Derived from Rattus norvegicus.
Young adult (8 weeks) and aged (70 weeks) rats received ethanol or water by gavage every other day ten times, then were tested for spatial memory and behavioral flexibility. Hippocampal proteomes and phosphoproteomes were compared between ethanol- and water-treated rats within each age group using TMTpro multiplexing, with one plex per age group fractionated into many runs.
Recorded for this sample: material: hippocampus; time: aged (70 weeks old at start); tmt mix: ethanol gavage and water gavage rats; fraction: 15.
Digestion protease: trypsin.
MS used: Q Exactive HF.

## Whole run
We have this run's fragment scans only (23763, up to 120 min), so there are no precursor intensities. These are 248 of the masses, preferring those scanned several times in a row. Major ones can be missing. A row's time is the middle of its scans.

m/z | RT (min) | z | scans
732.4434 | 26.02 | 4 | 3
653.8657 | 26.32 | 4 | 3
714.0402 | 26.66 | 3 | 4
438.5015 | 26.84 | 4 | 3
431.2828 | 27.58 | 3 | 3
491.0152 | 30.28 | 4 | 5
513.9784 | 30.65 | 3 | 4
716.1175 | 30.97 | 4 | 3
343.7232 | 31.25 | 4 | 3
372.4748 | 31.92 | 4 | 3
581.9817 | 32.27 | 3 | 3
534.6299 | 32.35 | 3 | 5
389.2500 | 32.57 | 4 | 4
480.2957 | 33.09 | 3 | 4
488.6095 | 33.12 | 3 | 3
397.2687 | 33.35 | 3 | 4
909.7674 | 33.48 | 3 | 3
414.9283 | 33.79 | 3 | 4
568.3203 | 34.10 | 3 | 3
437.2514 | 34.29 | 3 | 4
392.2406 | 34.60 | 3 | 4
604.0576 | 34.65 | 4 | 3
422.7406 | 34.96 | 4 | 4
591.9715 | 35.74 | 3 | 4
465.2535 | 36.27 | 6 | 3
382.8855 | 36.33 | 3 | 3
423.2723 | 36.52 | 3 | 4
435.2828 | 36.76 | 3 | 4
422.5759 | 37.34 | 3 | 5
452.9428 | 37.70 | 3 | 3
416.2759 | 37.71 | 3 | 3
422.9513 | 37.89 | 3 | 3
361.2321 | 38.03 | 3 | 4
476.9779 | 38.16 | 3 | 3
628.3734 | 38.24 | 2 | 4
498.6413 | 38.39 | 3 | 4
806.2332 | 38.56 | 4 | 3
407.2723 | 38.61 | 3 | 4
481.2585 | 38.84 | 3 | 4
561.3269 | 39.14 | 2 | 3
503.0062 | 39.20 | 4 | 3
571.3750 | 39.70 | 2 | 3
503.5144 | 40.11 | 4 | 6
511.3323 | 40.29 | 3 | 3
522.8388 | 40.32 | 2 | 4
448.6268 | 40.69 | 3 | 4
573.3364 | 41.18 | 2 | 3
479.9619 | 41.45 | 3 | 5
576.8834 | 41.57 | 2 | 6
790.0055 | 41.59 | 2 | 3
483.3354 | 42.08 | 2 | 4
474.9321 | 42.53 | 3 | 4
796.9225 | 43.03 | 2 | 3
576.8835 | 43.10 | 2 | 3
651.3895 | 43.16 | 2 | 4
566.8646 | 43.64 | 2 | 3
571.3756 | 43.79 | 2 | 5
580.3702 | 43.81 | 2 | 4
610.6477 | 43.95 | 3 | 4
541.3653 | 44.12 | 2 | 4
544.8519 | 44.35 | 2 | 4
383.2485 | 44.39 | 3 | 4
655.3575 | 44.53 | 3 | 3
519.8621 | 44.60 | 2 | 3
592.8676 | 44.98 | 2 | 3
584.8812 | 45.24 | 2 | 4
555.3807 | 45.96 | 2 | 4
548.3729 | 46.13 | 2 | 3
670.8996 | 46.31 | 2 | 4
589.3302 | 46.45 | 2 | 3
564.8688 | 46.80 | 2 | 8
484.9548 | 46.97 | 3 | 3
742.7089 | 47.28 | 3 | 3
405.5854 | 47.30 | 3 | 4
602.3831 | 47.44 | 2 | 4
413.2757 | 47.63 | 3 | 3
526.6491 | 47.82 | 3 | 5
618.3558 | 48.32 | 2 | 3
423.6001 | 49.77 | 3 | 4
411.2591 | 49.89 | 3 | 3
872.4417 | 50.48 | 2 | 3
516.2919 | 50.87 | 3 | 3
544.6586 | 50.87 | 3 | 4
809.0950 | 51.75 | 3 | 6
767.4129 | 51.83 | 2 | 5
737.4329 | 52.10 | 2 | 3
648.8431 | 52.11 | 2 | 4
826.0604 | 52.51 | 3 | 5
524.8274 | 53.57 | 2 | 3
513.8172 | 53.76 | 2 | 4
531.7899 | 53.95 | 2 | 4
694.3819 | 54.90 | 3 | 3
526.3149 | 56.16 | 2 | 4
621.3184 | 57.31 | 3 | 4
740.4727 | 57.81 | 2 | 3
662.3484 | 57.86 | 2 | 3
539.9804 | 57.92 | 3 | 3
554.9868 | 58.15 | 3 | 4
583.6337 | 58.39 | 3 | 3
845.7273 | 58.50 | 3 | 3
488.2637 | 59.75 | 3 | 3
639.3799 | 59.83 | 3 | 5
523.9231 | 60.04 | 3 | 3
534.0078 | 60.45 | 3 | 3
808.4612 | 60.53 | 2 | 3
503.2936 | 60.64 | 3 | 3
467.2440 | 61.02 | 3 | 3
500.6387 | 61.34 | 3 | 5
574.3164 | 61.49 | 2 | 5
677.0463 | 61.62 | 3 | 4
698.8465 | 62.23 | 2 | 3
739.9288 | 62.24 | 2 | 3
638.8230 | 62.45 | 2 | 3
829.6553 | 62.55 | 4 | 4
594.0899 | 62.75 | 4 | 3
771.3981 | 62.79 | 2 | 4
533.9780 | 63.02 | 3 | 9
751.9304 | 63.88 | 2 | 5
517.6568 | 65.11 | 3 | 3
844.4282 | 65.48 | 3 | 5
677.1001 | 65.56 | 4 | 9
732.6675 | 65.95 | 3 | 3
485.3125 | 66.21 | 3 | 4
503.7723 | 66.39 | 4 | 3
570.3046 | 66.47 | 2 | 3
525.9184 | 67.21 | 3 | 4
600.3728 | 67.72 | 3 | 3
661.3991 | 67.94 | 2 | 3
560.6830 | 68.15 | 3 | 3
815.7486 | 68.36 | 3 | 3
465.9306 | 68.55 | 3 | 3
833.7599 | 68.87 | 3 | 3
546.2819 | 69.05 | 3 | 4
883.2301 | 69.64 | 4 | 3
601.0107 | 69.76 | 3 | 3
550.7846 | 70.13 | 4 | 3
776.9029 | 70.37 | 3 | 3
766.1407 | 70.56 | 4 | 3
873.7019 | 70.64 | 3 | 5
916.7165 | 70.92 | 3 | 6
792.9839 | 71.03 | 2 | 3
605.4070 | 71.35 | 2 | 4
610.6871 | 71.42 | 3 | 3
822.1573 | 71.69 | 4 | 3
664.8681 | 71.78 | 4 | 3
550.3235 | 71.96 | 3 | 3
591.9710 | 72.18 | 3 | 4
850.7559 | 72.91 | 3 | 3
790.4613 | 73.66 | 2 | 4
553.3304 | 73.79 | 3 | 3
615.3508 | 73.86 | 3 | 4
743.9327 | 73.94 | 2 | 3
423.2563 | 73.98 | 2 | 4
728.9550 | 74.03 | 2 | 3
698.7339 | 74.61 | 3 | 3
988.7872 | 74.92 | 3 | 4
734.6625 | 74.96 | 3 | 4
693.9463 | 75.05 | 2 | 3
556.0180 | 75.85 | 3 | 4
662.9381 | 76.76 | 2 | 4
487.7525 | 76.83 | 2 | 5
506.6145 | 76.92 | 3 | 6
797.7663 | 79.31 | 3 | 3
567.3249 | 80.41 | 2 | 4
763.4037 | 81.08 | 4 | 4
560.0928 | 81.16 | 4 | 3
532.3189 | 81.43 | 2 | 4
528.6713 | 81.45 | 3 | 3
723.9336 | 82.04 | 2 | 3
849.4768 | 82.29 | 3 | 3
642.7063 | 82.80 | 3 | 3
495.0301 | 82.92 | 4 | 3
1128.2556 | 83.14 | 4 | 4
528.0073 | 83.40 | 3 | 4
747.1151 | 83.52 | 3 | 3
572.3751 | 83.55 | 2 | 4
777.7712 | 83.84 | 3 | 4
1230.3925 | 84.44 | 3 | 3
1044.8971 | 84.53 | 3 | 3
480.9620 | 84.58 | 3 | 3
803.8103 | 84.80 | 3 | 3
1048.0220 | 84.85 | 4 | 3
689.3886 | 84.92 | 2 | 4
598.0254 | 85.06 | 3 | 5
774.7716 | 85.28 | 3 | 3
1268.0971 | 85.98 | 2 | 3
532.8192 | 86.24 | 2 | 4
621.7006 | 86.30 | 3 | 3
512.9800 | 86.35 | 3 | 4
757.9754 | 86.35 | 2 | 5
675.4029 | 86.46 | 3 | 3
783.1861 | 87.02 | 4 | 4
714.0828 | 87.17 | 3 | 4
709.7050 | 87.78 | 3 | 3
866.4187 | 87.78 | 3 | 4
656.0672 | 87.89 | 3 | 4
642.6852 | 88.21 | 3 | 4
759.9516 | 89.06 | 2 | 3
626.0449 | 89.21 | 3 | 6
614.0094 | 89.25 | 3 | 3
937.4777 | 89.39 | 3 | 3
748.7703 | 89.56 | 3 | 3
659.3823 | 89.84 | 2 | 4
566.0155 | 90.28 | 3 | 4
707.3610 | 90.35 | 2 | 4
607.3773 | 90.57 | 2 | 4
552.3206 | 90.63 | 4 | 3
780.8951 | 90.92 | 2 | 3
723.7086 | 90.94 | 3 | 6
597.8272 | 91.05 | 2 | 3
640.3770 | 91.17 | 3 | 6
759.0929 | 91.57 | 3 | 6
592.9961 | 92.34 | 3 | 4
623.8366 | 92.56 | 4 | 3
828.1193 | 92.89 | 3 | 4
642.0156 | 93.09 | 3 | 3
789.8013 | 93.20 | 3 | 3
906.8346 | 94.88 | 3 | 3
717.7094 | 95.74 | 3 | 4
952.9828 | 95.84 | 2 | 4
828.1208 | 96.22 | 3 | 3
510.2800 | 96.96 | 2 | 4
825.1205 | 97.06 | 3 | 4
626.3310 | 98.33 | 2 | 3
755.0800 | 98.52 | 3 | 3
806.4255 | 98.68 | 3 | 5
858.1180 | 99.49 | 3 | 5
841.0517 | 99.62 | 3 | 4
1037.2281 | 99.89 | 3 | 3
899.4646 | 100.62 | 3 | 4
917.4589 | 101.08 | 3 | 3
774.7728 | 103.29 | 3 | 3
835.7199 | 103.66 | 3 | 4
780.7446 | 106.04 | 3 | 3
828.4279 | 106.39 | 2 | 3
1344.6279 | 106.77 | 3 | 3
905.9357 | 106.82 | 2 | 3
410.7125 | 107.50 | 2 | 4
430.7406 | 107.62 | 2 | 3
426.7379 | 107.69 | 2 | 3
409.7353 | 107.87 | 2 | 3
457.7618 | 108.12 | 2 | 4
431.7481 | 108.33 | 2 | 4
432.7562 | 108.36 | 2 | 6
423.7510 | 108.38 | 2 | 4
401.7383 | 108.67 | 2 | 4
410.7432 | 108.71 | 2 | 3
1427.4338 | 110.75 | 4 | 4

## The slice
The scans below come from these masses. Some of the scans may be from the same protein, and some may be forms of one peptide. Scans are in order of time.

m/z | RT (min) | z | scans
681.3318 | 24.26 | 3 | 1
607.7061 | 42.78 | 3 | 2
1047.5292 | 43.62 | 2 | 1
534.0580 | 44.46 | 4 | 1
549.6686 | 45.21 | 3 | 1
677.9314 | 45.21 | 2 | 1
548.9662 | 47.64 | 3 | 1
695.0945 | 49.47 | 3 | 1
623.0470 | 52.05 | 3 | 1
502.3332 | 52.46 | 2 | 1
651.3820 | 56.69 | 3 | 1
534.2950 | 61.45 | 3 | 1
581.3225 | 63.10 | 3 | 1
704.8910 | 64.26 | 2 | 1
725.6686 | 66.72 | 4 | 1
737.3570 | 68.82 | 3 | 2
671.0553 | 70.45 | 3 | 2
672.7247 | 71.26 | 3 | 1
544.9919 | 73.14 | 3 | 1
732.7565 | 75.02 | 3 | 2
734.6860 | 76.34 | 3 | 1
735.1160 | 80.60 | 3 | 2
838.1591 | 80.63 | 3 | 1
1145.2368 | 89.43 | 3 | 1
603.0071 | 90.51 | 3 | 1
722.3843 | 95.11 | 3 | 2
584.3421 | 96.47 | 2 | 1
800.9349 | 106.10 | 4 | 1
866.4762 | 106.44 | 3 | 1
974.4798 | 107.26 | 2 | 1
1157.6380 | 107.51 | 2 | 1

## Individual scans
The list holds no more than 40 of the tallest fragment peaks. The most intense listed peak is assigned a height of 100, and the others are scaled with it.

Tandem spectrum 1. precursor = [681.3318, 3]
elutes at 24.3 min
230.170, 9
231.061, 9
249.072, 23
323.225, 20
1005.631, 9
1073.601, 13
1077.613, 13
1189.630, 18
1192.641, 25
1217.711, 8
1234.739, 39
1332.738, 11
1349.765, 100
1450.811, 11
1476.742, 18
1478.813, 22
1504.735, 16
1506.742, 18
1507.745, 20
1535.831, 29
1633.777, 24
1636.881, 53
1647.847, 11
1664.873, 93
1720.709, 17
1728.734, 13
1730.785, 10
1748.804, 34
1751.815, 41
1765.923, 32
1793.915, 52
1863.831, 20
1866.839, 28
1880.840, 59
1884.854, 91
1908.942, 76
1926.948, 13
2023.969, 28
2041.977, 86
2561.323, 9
Match: [TMTpro]-K[TMTpro]REPDDEGEEDD - 99%
Labelled peaks:
- y2+, 249.07
- b5+, 1234.74
- b6+, 1349.77
- b7+, 1478.81
- b8+, 1535.83
- b9+, 1664.87
- b10+, 1793.92
- b11+, 1908.94
- y2-H2O+, 231.06
- b3-NH3+, 1005.63
- b5-NH3+, 1217.71
- b6-NH3+, 1332.74
- b9-NH3+, 1647.85
- a7+, 1450.81
- a9+, 1636.88
- a10+, 1765.92
- parent+, 2041.98

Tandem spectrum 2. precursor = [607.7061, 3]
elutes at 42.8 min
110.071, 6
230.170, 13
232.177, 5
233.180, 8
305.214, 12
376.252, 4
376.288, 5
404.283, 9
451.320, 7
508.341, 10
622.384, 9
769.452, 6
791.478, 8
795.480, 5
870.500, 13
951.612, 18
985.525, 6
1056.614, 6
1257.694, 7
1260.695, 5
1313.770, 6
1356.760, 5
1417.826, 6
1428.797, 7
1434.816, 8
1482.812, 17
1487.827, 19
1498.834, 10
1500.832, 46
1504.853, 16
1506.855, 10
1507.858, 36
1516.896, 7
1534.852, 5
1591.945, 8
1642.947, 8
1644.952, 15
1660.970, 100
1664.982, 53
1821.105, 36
Match: [TMTpro]-VK[TMTpro]DTFNGK[TMTpro] - 99%
Labelled peaks:
- y1+, 451.32
- y2+, 508.34
- y3+, 622.38
- y4+, 769.45
- y5+, 870.50
- y6+, 985.53
- y7+, 1417.83
- b1+, 404.28
- b3+, 951.61
- b6+, 1313.77
- a1+, 376.29
- parent+, 1821.11
- whole tag, 305.21

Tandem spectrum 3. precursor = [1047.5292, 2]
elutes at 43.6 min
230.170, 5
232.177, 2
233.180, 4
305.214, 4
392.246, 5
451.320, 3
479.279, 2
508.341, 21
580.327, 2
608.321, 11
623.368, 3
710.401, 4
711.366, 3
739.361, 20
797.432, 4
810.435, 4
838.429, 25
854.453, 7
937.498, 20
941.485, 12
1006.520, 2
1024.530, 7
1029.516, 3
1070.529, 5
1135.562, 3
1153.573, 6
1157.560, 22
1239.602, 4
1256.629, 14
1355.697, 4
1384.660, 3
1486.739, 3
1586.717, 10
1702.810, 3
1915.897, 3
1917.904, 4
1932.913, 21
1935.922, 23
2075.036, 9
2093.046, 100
Match: [TMTpro]-SSEMVVSESGSSDGK[TMTpro] - 99%
Labelled peaks:
- y1+, 451.32
- y2+, 508.34
- y3+, 623.37
- y4+, 710.40
- y5+, 797.43
- y6+, 854.45
- y7+, 941.49
- y8+, 1070.53
- y9+, 1157.56
- y10+, 1256.63
- y11+, 1355.70
- y12+, 1486.74
- y14+, 1702.81
- b1+, 392.25
- b2+, 479.28
- b3+, 608.32
- b4+, 739.36
- b5+, 838.43
- b6+, 937.50
- b7+, 1024.53
- b8+, 1153.57
- b11+, 1384.66
- b13+, 1586.72
- y10-NH3+, 1239.60
- b7-H2O+, 1006.52
- b8-H2O+, 1135.56
- a3+, 580.33
- a4+, 711.37
- a5+, 810.44
- whole tag, 305.21

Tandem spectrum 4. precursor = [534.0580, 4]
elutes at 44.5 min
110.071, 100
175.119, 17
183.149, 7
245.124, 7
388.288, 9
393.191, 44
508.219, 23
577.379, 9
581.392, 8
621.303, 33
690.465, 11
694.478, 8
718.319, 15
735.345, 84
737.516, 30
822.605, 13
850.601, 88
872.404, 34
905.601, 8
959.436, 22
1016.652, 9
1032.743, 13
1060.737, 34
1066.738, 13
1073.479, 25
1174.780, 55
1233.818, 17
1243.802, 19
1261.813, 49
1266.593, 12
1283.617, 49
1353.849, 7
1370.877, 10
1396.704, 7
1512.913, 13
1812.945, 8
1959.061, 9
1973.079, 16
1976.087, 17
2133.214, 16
Match: [TMTpro]-K[TMTpro]IPLNSHNLDMSR - 99%
Labelled peaks:
- y1+, 175.12
- y3+, 393.19
- y4+, 508.22
- y5+, 621.30
- y6+, 735.35
- y7+, 872.40
- y8+, 959.44
- y9+, 1073.48
- y11+, 1283.62
- y12+, 1396.70
- b1+, 737.52
- b2+, 850.60
- b4+, 1060.74
- b5+, 1174.78
- b6+, 1261.81
- b8+, 1512.91
- y2-NH3+, 245.12
- y6-NH3+, 718.32
- y11-NH3+, 1266.59
- b6-H2O+, 1243.80
- a2+, 822.61
- a4+, 1032.74
- a6+, 1233.82
- parent+, 2133.21
- Imm-H, 110.07

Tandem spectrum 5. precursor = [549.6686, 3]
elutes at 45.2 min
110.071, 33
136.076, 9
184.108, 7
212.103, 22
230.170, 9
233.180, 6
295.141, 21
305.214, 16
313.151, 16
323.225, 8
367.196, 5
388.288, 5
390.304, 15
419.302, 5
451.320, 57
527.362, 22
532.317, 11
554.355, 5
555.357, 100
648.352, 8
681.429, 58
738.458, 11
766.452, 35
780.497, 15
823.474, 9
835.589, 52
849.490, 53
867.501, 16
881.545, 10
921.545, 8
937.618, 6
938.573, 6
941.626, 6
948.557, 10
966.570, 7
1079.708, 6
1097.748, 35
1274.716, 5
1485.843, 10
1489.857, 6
Match: [TMTpro]-IHPNTVMVK[TMTpro] - 99%
Labelled peaks:
- y1+, 451.32
- y3+, 681.43
- y4+, 780.50
- y5+, 881.55
- b2+, 555.36
- b4+, 766.45
- b5+, 867.50
- b6+, 966.57
- b5-H2O+, 849.49
- b6-H2O+, 948.56
- a1+, 390.30
- a2+, 527.36
- a4+, 738.46
- a6+, 938.57
- internal PN-CO, 184.11
- internal PN, 212.10
- internal PNT-H2O, 295.14
- internal PNT, 313.15
- Imm-H, 110.07
- whole tag, 305.21

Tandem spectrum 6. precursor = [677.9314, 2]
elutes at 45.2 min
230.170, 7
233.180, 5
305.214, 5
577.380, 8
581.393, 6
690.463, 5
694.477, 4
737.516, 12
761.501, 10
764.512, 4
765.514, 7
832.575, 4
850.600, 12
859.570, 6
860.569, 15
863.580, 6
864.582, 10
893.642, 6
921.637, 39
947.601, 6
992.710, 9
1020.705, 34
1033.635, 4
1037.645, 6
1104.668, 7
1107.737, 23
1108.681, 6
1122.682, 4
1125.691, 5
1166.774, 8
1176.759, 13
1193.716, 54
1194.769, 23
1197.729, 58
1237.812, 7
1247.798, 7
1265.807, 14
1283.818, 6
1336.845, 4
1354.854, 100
Match: [TMTpro]-K[TMTpro]LAVSSAA - 99%
Labelled peaks:
- b1+, 737.52
- b2+, 850.60
- b3+, 921.64
- b4+, 1020.71
- b5+, 1107.74
- b6+, 1194.77
- b7+, 1265.81
- b6-H2O+, 1176.76
- b7-H2O+, 1247.80
- a3+, 893.64
- a4+, 992.71
- a6+, 1166.77
- a7+, 1237.81
- parent+, 1354.85
- whole tag, 305.21

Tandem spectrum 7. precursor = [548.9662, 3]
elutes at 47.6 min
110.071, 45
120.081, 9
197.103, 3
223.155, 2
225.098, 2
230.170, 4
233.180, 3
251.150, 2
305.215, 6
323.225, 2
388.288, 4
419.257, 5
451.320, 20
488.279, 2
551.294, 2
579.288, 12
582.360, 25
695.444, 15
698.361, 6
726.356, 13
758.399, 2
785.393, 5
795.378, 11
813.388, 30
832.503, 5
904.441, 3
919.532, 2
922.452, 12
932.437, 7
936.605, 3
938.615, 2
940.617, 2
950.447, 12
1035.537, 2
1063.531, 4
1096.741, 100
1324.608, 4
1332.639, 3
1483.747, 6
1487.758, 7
Match: [TMTpro]-NC[Carbamidomethyl]FSHLMK[TMTpro] - 99%
Labelled peaks:
- y1+, 451.32
- y2+, 582.36
- y3+, 695.44
- y4+, 832.50
- y5+, 919.53
- b1+, 419.26
- b2+, 579.29
- b3+, 726.36
- b4+, 813.39
- b5+, 950.45
- b6+, 1063.53
- b4-H2O+, 795.38
- b5-H2O+, 932.44
- a2+, 551.29
- a3+, 698.36
- a4+, 785.39
- a5+, 922.45
- a6+, 1035.54
- internal SH-CO, 197.10
- internal HL-CO, 223.16
- internal SH, 225.10
- internal HL, 251.15
- Imm-H, 110.07
- Imm-F, 120.08
- whole tag, 305.22

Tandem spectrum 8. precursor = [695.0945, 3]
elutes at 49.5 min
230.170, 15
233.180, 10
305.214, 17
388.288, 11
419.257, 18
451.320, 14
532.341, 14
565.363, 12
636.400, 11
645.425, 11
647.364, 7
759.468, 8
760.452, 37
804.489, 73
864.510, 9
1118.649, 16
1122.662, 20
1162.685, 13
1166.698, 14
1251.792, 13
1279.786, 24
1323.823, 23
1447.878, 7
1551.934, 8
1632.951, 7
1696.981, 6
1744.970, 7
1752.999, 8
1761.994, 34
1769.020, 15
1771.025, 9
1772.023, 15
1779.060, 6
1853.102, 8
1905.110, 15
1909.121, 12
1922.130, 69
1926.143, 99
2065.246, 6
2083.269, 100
Match: [TMTpro]-NILDSK[TMTpro]PAANK[TMTpro] - 99%
Labelled peaks:
- y1+, 451.32
- y2+, 565.36
- y3+, 636.40
- y5+, 804.49
- y7+, 1323.82
- y9+, 1551.93
- b1+, 419.26
- b2+, 532.34
- b3+, 645.43
- b4+, 760.45
- b6+, 1279.79
- b8+, 1447.88
- b10+, 1632.95
- a6+, 1251.79
- parent+, 2083.27
- whole tag, 305.21

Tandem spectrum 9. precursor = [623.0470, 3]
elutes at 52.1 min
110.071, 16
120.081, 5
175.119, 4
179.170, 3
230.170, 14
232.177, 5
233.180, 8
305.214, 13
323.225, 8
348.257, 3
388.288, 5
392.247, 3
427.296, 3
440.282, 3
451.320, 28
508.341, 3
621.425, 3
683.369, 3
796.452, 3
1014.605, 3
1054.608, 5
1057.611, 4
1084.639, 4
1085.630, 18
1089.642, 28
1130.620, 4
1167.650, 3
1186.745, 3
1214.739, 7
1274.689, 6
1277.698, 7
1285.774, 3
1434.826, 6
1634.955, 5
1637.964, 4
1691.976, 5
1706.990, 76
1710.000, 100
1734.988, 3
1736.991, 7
Match: [TMTpro]-K[TMTpro]AAALEAMK[TMTpro] with a sodium ion in place of a proton (+21.982 Da) (unlocalised) - 40%
Labelled peaks:
- y1+, 451.32
- y8+, 1130.62
- b6+, 1214.74
- b7+, 1285.77
- a6+, 1186.75
- whole tag, 305.21

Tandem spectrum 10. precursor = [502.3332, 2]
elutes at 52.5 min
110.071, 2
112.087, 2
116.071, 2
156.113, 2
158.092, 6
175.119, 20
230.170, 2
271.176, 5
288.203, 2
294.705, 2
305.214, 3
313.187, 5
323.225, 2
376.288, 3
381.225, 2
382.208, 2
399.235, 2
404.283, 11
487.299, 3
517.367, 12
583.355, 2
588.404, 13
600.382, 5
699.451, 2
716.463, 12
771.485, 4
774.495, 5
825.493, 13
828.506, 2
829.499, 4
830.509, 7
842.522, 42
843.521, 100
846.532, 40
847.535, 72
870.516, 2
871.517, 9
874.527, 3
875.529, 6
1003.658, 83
Match: [TMTpro]-VLAAGLR - 80%
Labelled peaks:
- y1+, 175.12
- y2+, 288.20
- y5+, 487.30
- y6+, 600.38
- b1+, 404.28
- b2+, 517.37
- b3+, 588.40
- b5+, 716.46
- y1-NH3+, 158.09
- y2-NH3+, 271.18
- y4-NH3+, 399.24
- y6-NH3+, 583.36
- a1+, 376.29
- parent+, 1003.66
- Imm-R-NH3, 112.09
- whole tag, 305.21

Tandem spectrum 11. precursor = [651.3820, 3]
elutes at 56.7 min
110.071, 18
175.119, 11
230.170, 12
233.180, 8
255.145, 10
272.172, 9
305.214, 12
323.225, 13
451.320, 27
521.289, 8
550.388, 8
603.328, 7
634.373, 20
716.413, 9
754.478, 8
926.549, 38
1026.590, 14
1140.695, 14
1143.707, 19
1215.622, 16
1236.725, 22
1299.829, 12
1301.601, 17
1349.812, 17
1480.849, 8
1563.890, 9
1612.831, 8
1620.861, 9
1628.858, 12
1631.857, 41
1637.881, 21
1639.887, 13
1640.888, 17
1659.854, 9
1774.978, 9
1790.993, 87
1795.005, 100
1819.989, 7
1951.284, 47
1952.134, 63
Match: [TMTpro]-K[TMTpro]C[Carbamidomethyl]EPIIMTVPR - 99%
Labelled peaks:
- y1+, 175.12
- y2+, 272.17
- y5+, 603.33
- y6+, 716.41
- y8+, 926.55
- y10+, 1215.62
- b3+, 1026.59
- b5+, 1236.73
- b6+, 1349.81
- b7+, 1480.85
- y2-NH3+, 255.15
- b8-H2O+, 1563.89
- parent+, 1952.13
- whole tag, 305.21

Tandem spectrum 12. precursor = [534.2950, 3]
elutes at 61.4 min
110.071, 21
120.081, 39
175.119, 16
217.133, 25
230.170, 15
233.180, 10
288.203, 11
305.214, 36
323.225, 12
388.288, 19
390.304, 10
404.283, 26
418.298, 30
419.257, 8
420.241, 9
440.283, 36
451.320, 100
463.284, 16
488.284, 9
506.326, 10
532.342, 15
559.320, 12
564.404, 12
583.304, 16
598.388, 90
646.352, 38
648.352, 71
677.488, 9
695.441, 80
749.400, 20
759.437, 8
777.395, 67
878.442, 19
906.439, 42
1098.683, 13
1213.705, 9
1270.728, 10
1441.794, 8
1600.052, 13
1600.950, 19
Match: [TMTpro]-IDDEEPFK[TMTpro] - 99%
Labelled peaks:
- y1+, 451.32
- y2+, 598.39
- y3+, 695.44
- b1+, 418.30
- b3+, 648.35
- b4+, 777.40
- b5+, 906.44
- a1+, 390.30
- a4+, 749.40
- a5+, 878.44
- Imm-F, 120.08
- whole tag, 305.21

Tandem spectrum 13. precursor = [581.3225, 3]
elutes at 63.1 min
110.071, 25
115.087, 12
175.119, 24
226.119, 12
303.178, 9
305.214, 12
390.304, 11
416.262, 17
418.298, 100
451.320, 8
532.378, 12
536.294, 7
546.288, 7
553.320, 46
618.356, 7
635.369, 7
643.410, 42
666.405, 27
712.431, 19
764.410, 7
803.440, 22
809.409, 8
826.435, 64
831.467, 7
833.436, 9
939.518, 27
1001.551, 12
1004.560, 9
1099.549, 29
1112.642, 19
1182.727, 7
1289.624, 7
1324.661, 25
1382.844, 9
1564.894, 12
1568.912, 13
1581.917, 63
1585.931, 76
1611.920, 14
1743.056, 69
Match: [TMTpro]-LPQC[Carbamidomethyl]LC[Carbamidomethyl]IHLQR - 99%
Labelled peaks:
- y1+, 175.12
- y2+, 303.18
- y3+, 416.26
- y4+, 553.32
- y5+, 666.41
- y6+, 826.44
- y7+, 939.52
- y8+, 1099.55
- y10+, 1324.66
- b1+, 418.30
- b3+, 643.41
- b4+, 803.44
- y4-NH3+, 536.29
- y6-NH3+, 809.41
- a1+, 390.30
- internal PQ, 226.12
- Imm-H, 110.07
- whole tag, 305.21

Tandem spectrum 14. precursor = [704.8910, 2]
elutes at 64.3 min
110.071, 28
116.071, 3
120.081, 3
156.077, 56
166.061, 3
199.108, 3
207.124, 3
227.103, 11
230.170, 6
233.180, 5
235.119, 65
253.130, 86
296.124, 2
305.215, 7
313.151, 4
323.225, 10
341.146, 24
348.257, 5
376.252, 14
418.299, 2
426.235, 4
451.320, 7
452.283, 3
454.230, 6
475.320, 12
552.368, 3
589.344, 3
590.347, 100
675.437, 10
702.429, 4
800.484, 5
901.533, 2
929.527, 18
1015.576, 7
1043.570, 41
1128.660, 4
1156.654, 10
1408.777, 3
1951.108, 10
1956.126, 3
Match: [TMTpro]-AVDIPENIPH - 99%
Labelled peaks:
- y1+, 156.08
- y2+, 253.13
- b1+, 376.25
- b2+, 475.32
- b3+, 590.35
- b5+, 800.48
- b6+, 929.53
- b7+, 1043.57
- b8+, 1156.65
- y2-H2O+, 235.12
- a1+, 348.26
- a6+, 901.53
- a7+, 1015.58
- a8+, 1128.66
- parent+, 1408.78
- internal PE-CO, 199.11
- internal PE, 227.10
- internal PEN, 341.15
- internal IPEN, 454.23
- Imm-H, 110.07
- whole tag, 305.22

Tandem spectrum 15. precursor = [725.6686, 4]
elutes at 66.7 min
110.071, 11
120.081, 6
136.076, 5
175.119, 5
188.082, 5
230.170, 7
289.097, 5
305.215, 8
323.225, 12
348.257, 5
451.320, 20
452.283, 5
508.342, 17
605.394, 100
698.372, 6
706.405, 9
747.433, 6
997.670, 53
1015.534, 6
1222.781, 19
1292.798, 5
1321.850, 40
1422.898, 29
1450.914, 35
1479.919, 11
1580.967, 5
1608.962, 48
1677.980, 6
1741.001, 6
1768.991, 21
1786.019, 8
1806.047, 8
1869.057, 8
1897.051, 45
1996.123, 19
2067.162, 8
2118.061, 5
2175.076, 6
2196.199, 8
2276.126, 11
Match: [TMTpro]-FIK[TMTpro]PQVTGEC[Carbamidomethyl]QVAEVPGK[TMTpro] - 99%
Labelled peaks:
- y1+, 451.32
- y2+, 508.34
- y3+, 605.39
- b1+, 452.28
- b3+, 997.67
- b5+, 1222.78
- b6+, 1321.85
- b7+, 1422.90
- b8+, 1479.92
- b9+, 1608.96
- b10+, 1768.99
- b11+, 1897.05
- b12+, 1996.12
- b13+, 2067.16
- b14+, 2196.20
- a9+, 1580.97
- a10+, 1741.00
- a11+, 1869.06
- internal C[Carbamidomethyl]Q, 289.10
- Imm-F, 120.08
- whole tag, 305.22

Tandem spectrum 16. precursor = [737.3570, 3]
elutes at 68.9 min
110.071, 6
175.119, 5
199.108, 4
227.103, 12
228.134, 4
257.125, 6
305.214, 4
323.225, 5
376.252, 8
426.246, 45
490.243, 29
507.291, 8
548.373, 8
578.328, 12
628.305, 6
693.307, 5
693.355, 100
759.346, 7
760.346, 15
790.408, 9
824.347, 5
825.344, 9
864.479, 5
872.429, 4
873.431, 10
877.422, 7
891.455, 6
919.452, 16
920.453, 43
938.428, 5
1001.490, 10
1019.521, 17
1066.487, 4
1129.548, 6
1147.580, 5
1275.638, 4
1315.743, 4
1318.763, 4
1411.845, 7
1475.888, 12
Match: [TMTpro]-AMADPEVQQIMSDPAM[Oxidation]R - 98%
Labelled peaks:
- y1+, 175.12
- y4+, 490.24
- b1+, 376.25
- b2+, 507.29
- b3+, 578.33
- b4+, 693.36
- b5+, 790.41
- b6+, 919.45
- y4-CH4SO+, 426.25
- y6-CH4SO+, 628.31
- y7-CH4SO+, 759.35
- y8-CH4SO+, 872.43
- b8-NH3+, 1129.55
- a6+, 891.46
- internal PE-CO, 199.11
- internal PE, 227.10
- internal VQ, 228.13
- internal QQ, 257.13
- whole tag, 305.21

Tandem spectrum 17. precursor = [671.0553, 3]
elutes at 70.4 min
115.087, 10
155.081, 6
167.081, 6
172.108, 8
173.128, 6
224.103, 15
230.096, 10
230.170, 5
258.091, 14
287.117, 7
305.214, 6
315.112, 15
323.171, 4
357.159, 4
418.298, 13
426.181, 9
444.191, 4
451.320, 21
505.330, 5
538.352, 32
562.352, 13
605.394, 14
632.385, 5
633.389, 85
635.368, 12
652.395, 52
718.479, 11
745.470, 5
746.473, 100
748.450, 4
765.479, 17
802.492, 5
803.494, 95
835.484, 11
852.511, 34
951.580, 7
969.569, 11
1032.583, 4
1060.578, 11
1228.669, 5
Match: [TMTpro]-ISGAIGPC[Carbamidomethyl]VSLNSK[TMTpro] - 99%
Labelled peaks:
- y1+, 451.32
- y2+, 538.35
- y3+, 652.40
- y4+, 765.48
- y5+, 852.51
- y6+, 951.58
- b1+, 418.30
- b2+, 505.33
- b3+, 562.35
- b4+, 633.39
- b5+, 746.47
- b6+, 803.49
- b8+, 1060.58
- y3-NH3+, 635.37
- y4-NH3+, 748.45
- y5-NH3+, 835.48
- b10-H2O+, 1228.67
- a4+, 605.39
- a5+, 718.48
- a8+, 1032.58
- internal GP, 155.08
- internal PC[Carbamidomethyl]-CO, 230.10
- internal PC[Carbamidomethyl], 258.09
- internal GPC[Carbamidomethyl], 315.11
- internal PC[Carbamidomethyl]V, 357.16
- internal PC[Carbamidomethyl]VS, 444.19
- whole tag, 305.21

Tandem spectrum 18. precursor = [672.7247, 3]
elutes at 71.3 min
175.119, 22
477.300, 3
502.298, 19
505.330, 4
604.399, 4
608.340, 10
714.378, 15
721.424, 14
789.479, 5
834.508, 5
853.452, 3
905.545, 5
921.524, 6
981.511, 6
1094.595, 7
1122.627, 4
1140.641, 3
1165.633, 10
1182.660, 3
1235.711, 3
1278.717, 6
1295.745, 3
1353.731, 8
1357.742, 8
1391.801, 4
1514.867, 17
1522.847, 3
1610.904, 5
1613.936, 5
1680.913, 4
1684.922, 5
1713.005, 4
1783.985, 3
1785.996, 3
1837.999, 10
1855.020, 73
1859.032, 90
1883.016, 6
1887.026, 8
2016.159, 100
Match: [TMTpro]-TAMLLALQRPDVVER - 99%
Labelled peaks:
- y1+, 175.12
- y4+, 502.30
- y6+, 714.38
- y10+, 1182.66
- y11+, 1295.75
- y14+, 1610.90
- b2+, 477.30
- b3+, 608.34
- b4+, 721.42
- b5+, 834.51
- b6+, 905.55
- b11+, 1514.87
- b12+, 1613.94
- b13+, 1713.01
- b14++, 921.52
- y7-NH3+, 853.45
- y8-NH3+, 981.51
- y9-NH3+, 1094.60
- y10-NH3+, 1165.63
- y11-NH3+, 1278.72
- y12-NH3+, 1391.80
- y13-NH3+, 1522.85
- parent+, 2016.16

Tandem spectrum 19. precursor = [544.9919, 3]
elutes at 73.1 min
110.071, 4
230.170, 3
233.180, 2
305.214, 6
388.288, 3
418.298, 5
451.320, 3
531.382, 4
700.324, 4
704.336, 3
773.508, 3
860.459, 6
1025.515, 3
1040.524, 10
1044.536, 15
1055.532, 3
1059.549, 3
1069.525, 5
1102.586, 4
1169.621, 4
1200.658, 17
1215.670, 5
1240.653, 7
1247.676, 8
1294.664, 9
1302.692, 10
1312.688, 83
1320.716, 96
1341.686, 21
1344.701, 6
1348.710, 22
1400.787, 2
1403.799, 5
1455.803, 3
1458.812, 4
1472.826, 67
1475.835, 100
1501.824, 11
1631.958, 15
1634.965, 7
Match: no confident match

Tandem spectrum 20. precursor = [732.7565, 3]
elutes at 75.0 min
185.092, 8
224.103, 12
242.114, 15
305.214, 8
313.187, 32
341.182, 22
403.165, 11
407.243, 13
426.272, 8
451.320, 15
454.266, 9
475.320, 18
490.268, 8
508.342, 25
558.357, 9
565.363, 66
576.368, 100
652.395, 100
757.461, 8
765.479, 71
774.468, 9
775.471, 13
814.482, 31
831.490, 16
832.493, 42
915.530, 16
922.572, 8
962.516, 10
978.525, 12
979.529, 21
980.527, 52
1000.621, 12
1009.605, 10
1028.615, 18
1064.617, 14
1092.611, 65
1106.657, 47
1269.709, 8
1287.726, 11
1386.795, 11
Match: [TMTpro]-GLTPTGM[Oxidation]LPSGVLSGGK[TMTpro] - 99%
Labelled peaks:
- y1+, 451.32
- y2+, 508.34
- y3+, 565.36
- y4+, 652.40
- y5+, 765.48
- b2+, 475.32
- b3+, 576.37
- b5+, 774.47
- b6+, 831.49
- b7+, 978.53
- b3-H2O+, 558.36
- internal PS, 185.09
- internal PSG-H2O, 224.10
- internal PSG, 242.11
- internal PSGV, 341.18
- internal PTGM[Oxidation], 403.17
- internal PSGVL, 454.27
- whole tag, 305.21

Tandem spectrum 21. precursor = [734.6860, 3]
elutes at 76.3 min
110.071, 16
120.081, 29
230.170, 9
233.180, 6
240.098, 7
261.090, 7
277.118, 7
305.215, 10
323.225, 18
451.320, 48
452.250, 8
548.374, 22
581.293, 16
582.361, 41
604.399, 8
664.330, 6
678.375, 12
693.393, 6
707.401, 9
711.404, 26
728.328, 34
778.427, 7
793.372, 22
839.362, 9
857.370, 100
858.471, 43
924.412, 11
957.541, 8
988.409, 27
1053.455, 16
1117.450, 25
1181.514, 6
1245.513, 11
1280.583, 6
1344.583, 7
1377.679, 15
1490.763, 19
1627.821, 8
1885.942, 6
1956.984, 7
Match: [TMTpro]-M[Oxidation]EM[Oxidation]EMEQVFEMK[TMTpro] - 99%
Labelled peaks:
- y1+, 451.32
- y2+, 582.36
- y3+, 711.40
- y4+, 858.47
- y5+, 957.54
- b1+, 452.25
- b2+, 581.29
- b3+, 728.33
- b4+, 857.37
- b5+, 988.41
- b6+, 1117.45
- b7+, 1245.51
- b8+, 1344.58
- y3-H2O+, 693.39
- b3-CH4SO+, 664.33
- b4-CH4SO+, 793.37
- b4-H2O+, 839.36
- b5-CH4SO+, 924.41
- b6-CH4SO+, 1053.46
- b7-CH4SO+, 1181.51
- b8-CH4SO+, 1280.58
- internal EM, 261.09
- internal FE, 277.12
- Imm-F, 120.08
- whole tag, 305.22

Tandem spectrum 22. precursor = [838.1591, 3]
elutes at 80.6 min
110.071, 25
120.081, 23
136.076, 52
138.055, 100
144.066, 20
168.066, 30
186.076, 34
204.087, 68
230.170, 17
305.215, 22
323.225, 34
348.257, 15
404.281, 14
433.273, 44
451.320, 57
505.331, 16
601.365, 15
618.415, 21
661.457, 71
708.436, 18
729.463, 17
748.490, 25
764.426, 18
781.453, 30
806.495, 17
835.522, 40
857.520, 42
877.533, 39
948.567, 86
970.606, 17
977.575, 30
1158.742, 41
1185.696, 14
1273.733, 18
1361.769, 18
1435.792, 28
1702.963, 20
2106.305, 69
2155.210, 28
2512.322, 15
Match: [TMTpro]-SIITSAAPLISSPLK[TMTpro] plus O-linked sugar of composition HexNAc2 (+406.159 Da), site not determined - 90%
Labelled peaks:
- y1+, 451.32
- y3+, 661.46
- y4+, 748.49
- y5+, 835.52
- y8+, 1158.74
- b2+, 505.33
- b3+, 618.42
- b5+, 806.50
- b6+, 877.53
- b7+, 948.57
- ox HexNAc fragment, 138.06
- ox HexNAc fragment, 144.07
- ox HexNAc-2H2O, 168.07
- ox HexNAc-H2O, 186.08
- ox HexNAc, 204.09
- Y0+, 2106.31
- whole tag, 305.22

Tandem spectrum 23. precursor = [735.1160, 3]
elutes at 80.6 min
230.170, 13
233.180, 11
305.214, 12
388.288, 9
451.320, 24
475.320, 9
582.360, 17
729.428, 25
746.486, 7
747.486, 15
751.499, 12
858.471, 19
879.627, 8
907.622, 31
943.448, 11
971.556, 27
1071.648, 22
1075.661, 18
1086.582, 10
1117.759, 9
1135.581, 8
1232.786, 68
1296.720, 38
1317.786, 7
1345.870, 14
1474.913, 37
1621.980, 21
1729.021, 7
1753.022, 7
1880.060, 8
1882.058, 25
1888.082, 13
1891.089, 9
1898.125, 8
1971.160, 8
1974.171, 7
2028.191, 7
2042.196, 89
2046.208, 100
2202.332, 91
Match: [TMTpro]-GLK[TMTpro]PLDIEFMK[TMTpro] - 99%
Labelled peaks:
- y1+, 451.32
- y2+, 582.36
- y3+, 729.43
- y4+, 858.47
- y5+, 971.56
- y6+, 1086.58
- y8+, 1296.72
- y9+, 1729.02
- b2+, 475.32
- b3+, 907.62
- b5+, 1117.76
- b6+, 1232.79
- b7+, 1345.87
- b8+, 1474.91
- b9+, 1621.98
- b10+, 1753.02
- a3+, 879.63
- whole tag, 305.21

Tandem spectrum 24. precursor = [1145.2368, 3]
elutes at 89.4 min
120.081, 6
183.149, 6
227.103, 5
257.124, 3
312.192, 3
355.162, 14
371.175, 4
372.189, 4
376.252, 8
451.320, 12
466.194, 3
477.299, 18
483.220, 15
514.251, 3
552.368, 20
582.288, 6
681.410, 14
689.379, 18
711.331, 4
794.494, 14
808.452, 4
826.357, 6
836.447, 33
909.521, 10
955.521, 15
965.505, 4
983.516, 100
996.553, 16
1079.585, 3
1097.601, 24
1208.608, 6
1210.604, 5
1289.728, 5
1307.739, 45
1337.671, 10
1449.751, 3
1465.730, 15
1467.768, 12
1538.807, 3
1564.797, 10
Match: [TMTpro]-ATPDFFPEQQVEDSAC[Carbamidomethyl]PITSDLETK[TMTpro] - 99%
Labelled peaks:
- y1+, 451.32
- y2+, 552.37
- y3+, 681.41
- y4+, 794.49
- y5+, 909.52
- y6+, 996.55
- y7+, 1097.60
- y9+, 1307.74
- y10+, 1467.77
- y11+, 1538.81
- b1+, 376.25
- b2+, 477.30
- b4+, 689.38
- b5+, 836.45
- b6+, 983.52
- b9+, 1337.67
- b10+, 1465.73
- b11+, 1564.80
- y7-H2O+, 1079.59
- y9-H2O+, 1289.73
- y10-H2O+, 1449.75
- b6-H2O+, 965.51
- a5+, 808.45
- a6+, 955.52
- internal PE, 227.10
- internal QQ, 257.12
- internal PIT, 312.19
- internal PEQ, 355.16
- internal C[Carbamidomethyl]PI, 371.18
- internal PEQQ, 483.22
- internal PITSD, 514.25
- internal PEQQV, 582.29
- internal PEQQVE, 711.33
- Imm-F, 120.08

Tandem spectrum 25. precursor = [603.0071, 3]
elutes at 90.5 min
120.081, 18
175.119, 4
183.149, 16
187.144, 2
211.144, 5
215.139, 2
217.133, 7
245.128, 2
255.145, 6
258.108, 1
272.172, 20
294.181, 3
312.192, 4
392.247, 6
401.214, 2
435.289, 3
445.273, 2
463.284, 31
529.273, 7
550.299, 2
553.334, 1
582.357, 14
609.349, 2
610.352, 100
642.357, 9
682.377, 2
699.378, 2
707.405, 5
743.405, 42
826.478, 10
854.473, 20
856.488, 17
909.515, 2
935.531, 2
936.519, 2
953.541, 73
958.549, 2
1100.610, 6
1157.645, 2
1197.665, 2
Match: [TMTpro]-SAFPFPITLQEPR - 99%
Labelled peaks:
- y1+, 175.12
- y2+, 272.17
- y3+, 401.21
- y4+, 529.27
- y5+, 642.36
- y6+, 743.41
- y7+, 856.49
- y8+, 953.54
- y9+, 1100.61
- y10+, 1197.67
- b1+, 392.25
- b2+, 463.28
- b3+, 610.35
- b4+, 707.41
- b5+, 854.47
- y2-NH3+, 255.15
- y8-H2O+, 935.53
- y8-NH3+, 936.52
- y12-H2O++, 699.38
- b2-H2O+, 445.27
- a2+, 435.29
- a3+, 582.36
- a5+, 826.48
- internal PI-CO, 183.15
- internal IT-CO, 187.14
- internal PI, 211.14
- internal IT, 215.14
- internal FP-CO, 217.13
- internal FP, 245.13
- internal QE, 258.11
- internal PIT-H2O, 294.18
- internal PIT, 312.19
- internal PITLQ, 553.33
- internal PITLQE, 682.38
- Imm-F, 120.08

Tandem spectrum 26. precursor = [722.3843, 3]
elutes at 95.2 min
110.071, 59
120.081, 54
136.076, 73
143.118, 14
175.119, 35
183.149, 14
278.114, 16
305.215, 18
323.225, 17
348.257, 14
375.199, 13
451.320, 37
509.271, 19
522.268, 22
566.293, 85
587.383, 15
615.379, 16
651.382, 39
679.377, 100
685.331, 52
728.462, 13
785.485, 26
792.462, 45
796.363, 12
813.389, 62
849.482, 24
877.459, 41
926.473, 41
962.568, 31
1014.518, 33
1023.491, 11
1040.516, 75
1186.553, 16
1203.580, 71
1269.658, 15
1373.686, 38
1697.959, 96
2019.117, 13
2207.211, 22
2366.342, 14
Match: [TMTpro]-GM[Oxidation]GLLGLYNLQYFAER - 99%
Labelled peaks:
- y1+, 175.12
- y3+, 375.20
- y4+, 522.27
- y5+, 685.33
- y6+, 813.39
- y7+, 926.47
- y8+, 1040.52
- y9+, 1203.58
- y11+, 1373.69
- b2+, 509.27
- b3+, 566.29
- b4+, 679.38
- b5+, 792.46
- b6+, 849.48
- b7+, 962.57
- y6-NH3+, 796.36
- y8-NH3+, 1023.49
- y9-NH3+, 1186.55
- b4-CH4SO+, 615.38
- b5-CH4SO+, 728.46
- b6-CH4SO+, 785.49
- a4+, 651.38
- internal YN, 278.11
- Imm-F, 120.08
- Imm-Y, 136.08
- whole tag, 305.22

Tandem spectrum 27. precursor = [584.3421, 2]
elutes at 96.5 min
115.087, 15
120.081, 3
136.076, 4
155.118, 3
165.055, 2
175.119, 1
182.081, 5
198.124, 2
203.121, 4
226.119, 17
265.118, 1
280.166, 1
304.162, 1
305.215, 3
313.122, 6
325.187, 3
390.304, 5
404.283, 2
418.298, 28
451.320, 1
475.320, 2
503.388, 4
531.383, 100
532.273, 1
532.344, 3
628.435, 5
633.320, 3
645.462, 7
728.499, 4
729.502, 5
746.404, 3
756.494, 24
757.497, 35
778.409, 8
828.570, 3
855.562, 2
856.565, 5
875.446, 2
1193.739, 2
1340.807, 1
Match: [TMTpro]-LLPQVMY - 99%
Labelled peaks:
- y1+, 182.08
- y2+, 313.12
- b1+, 418.30
- b2+, 531.38
- b3+, 628.44
- b4+, 756.49
- b5+, 855.56
- a1+, 390.30
- a2+, 503.39
- a4+, 728.50
- internal PQ-CO, 198.12
- internal PQ, 226.12
- internal PQV, 325.19
- Imm-Y, 136.08
- whole tag, 305.22

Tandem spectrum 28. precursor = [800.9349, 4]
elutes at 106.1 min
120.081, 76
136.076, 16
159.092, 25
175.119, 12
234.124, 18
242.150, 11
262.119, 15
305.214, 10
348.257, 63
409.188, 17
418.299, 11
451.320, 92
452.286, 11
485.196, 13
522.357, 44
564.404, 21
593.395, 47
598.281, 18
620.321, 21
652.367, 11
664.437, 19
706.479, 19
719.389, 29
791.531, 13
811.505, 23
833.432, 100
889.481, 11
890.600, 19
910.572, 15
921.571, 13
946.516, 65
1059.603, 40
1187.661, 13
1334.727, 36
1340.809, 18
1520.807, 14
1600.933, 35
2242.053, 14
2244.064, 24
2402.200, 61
Match: [TMTpro]-EDAVNILQFWLAADNFQSQLAAK[TMTpro] - 99%
Labelled peaks:
- y1+, 451.32
- y2+, 522.36
- y3+, 593.40
- y4+, 706.48
- y6+, 921.57
- b3+, 620.32
- b4+, 719.39
- b5+, 833.43
- b6+, 946.52
- b7+, 1059.60
- b8+, 1187.66
- b9+, 1334.73
- b10+, 1520.81
- y6-H2O++, 452.29
- internal NF-CO, 234.12
- internal LQ, 242.15
- internal NF, 262.12
- Imm-F, 120.08
- Imm-W, 159.09
- whole tag, 305.21

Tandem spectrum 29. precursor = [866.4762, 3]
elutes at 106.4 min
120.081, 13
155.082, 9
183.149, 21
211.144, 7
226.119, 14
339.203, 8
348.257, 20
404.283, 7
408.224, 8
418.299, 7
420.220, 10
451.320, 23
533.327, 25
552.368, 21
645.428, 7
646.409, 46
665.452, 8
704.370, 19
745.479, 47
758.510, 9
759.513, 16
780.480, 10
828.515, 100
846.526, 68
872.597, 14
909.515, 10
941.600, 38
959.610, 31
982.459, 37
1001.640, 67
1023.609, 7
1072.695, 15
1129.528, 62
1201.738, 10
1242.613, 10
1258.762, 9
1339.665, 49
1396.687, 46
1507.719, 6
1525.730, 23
Match: [TMTpro]-IDIVTLLEGPIFDYGNISGTR - 99%
Labelled peaks:
- y4+, 420.22
- y7+, 704.37
- y9+, 982.46
- y10+, 1129.53
- y11+, 1242.61
- y12+, 1339.67
- y13+, 1396.69
- y14+, 1525.73
- b1+, 418.30
- b2+, 533.33
- b3+, 646.41
- b4+, 745.48
- b5+, 846.53
- b6+, 959.61
- b7+, 1072.70
- b8+, 1201.74
- b9+, 1258.76
- y14-H2O+, 1507.72
- b5-H2O+, 828.52
- b6-H2O+, 941.60
- internal GP, 155.08
- internal PI-CO, 183.15
- internal PI, 211.14
- Imm-F, 120.08

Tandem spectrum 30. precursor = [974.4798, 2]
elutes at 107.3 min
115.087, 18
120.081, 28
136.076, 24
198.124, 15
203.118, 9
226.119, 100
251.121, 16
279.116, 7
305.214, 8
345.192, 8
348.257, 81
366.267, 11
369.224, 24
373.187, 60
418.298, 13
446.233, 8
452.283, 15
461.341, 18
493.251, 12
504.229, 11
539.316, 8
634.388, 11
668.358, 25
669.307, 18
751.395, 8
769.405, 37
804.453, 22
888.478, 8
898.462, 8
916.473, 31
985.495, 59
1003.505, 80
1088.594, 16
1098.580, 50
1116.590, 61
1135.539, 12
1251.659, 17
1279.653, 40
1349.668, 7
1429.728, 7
Match: [TMTpro]-FSETFSLYPQFMF - 99%
Labelled peaks:
- y5+, 669.31
- b1+, 452.28
- b2+, 539.32
- b3+, 668.36
- b4+, 769.41
- b5+, 916.47
- b6+, 1003.51
- b7+, 1116.59
- b8+, 1279.65
- y2-H2O+, 279.12
- b4-H2O+, 751.40
- b5-H2O+, 898.46
- b6-H2O+, 985.50
- b7-H2O+, 1098.58
- a5+, 888.48
- a7+, 1088.59
- a8+, 1251.66
- internal PQ-CO, 198.12
- internal PQ, 226.12
- internal PQF, 373.19
- internal PQFM, 504.23
- Imm-F, 120.08
- Imm-Y, 136.08
- whole tag, 305.21

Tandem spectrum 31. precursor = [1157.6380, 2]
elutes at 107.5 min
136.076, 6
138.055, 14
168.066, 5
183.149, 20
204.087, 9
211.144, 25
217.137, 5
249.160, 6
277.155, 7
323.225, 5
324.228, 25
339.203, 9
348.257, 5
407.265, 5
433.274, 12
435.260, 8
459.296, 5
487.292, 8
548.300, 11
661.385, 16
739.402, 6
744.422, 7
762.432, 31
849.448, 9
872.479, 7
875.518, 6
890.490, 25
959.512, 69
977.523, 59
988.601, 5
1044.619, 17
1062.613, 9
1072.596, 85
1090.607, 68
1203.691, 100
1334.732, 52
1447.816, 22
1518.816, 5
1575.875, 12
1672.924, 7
Match: [TMTpro]-QDLTQSLIMIQPILYAY - 99%
Labelled peaks:
- y6+, 739.40
- b1+, 433.27
- b2+, 548.30
- b3+, 661.39
- b4+, 762.43
- b5+, 890.49
- b6+, 977.52
- b7+, 1090.61
- b8+, 1203.69
- b9+, 1334.73
- b10+, 1447.82
- b11+, 1575.88
- b12+, 1672.92
- b4-H2O+, 744.42
- b5-H2O+, 872.48
- b6-H2O+, 959.51
- b7-H2O+, 1072.60
- a7+, 1062.61
- internal PI-CO, 183.15
- internal PI, 211.14
- internal LY-CO, 249.16
- internal LY, 277.16
- internal PIL, 324.23
- internal IQP, 339.20
- internal PILY, 487.29
- Imm-Y, 136.08

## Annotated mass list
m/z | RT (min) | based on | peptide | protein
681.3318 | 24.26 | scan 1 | [TMTpro]-K[TMTpro]REPDDEGEEDD | Anp32a (or a close relative)
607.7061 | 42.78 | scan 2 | [TMTpro]-VK[TMTpro]DTFNGK[TMTpro] | Mpi
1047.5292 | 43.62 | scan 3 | [TMTpro]-SSEMVVSESGSSDGK[TMTpro] | Ank3
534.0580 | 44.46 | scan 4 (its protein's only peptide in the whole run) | [TMTpro]-K[TMTpro]IPLNSHNLDMSR | Ermn (rests on one peptide)
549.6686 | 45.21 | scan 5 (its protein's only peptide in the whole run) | [TMTpro]-IHPNTVMVK[TMTpro] | Slc35g2 (rests on one peptide)
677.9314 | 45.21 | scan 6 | [TMTpro]-K[TMTpro]LAVSSAA | Sec23a
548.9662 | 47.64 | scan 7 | [TMTpro]-NC[Carbamidomethyl]FSHLMK[TMTpro] | Mpi
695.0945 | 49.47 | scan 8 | [TMTpro]-NILDSK[TMTpro]PAANK[TMTpro] | Coro1c
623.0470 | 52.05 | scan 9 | [TMTpro]-K[TMTpro]AAALEAMK[TMTpro], carrying a sodium ion in place of a proton (+21.982 Da) at an undetermined site (only a guess) | Stip1, if the peptide is right
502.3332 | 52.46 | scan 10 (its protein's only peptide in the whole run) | [TMTpro]-VLAAGLR (uncertain) | Gtf2h1, if the peptide is right (rests on one peptide)
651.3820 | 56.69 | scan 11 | [TMTpro]-K[TMTpro]C[Carbamidomethyl]EPIIMTVPR | Coro1c
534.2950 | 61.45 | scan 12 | [TMTpro]-IDDEEPFK[TMTpro] | Ank3
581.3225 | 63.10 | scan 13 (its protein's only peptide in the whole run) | [TMTpro]-LPQC[Carbamidomethyl]LC[Carbamidomethyl]IHLQR | Usp30 (rests on one peptide)
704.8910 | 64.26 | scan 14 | [TMTpro]-AVDIPENIPH | Abhd11
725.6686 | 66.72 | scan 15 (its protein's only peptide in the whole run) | [TMTpro]-FIK[TMTpro]PQVTGEC[Carbamidomethyl]QVAEVPGK[TMTpro] | Neu3 (rests on one peptide)
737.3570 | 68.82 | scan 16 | [TMTpro]-AMADPEVQQIMSDPAM[Oxidation]R | Stip1
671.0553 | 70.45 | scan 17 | [TMTpro]-ISGAIGPC[Carbamidomethyl]VSLNSK[TMTpro] | Sec23a
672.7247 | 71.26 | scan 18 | [TMTpro]-TAMLLALQRPDVVER | Abhd11
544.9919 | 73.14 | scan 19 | unlabelled | -
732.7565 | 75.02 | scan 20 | [TMTpro]-GLTPTGM[Oxidation]LPSGVLSGGK[TMTpro] | Ppp3ca
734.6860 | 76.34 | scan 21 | [TMTpro]-M[Oxidation]EM[Oxidation]EMEQVFEMK[TMTpro] | Septin7
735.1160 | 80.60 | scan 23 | [TMTpro]-GLK[TMTpro]PLDIEFMK[TMTpro] | Septin7
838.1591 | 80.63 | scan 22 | [TMTpro]-SIITSAAPLISSPLK[TMTpro] + O-linked sugar of composition HexNAc2 (+406.159 Da) (site open) | Ank3
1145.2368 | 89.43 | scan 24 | [TMTpro]-ATPDFFPEQQVEDSAC[Carbamidomethyl]PITSDLETK[TMTpro] | Ank3
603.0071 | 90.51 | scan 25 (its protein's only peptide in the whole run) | [TMTpro]-SAFPFPITLQEPR | Sorbs3 (rests on one peptide)
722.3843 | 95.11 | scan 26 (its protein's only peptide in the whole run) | [TMTpro]-GM[Oxidation]GLLGLYNLQYFAER | Elmod1 (rests on one peptide)
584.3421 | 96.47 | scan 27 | [TMTpro]-LLPQVMY | Anp32a
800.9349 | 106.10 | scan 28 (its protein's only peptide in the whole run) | [TMTpro]-EDAVNILQFWLAADNFQSQLAAK[TMTpro] | Akap10 (rests on one peptide)
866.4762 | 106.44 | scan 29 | [TMTpro]-IDIVTLLEGPIFDYGNISGTR | Ank3
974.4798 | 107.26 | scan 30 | [TMTpro]-FSETFSLYPQFMF | Sec23a
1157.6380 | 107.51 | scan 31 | [TMTpro]-QDLTQSLIMIQPILYAY | Sec23a

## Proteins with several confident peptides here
- Scans 1 and 27: 2 peptides of Acidic leucine-rich nuclear phosphoprotein 32 family member A (Anp32a, P49911). These scans cover residues 138-144 and 236-247 of its 247 residues. 1 of the peptides could also come from a close relative.
- Scans 2 and 7: 2 peptides of Mannose-6-phosphate isomerase (Mpi, Q68FX1). These scans cover residues 86-93 and 196-203 of its 423 residues.
- Scans 3, 12, 22, 24 and 29: 5 peptides of Ankyrin 3 (Ank3, A0ABK0M8U1). These scans cover residues 1623-1637, 1901-1908, 2747-2761, 2771-2795 and 4080-4100 of its 4292 residues.
- Scans 6, 17, 30 and 31: 4 peptides of Protein transport protein SEC23 (Sec23a, F7F6X6). These scans cover residues 416-429, 570-582, 610-626 and 758-765 of its 765 residues.
- Scans 8 and 11: 2 peptides of Coronin (Coro1c, A6J220). These scans cover residues 342-352 and 408-418 of its 474 residues.
- Scans 14 and 18: 2 peptides of sn-1-specific diacylglycerol lipase ABHD11 (Abhd11, A0A8I6AS56). These scans cover residues 173-187 and 213-222 of its 342 residues.
- Scans 21 and 23: 2 peptides of Septin-7 (Septin7, Q9WVC0). These scans cover residues 170-180 and 352-363 of its 436 residues.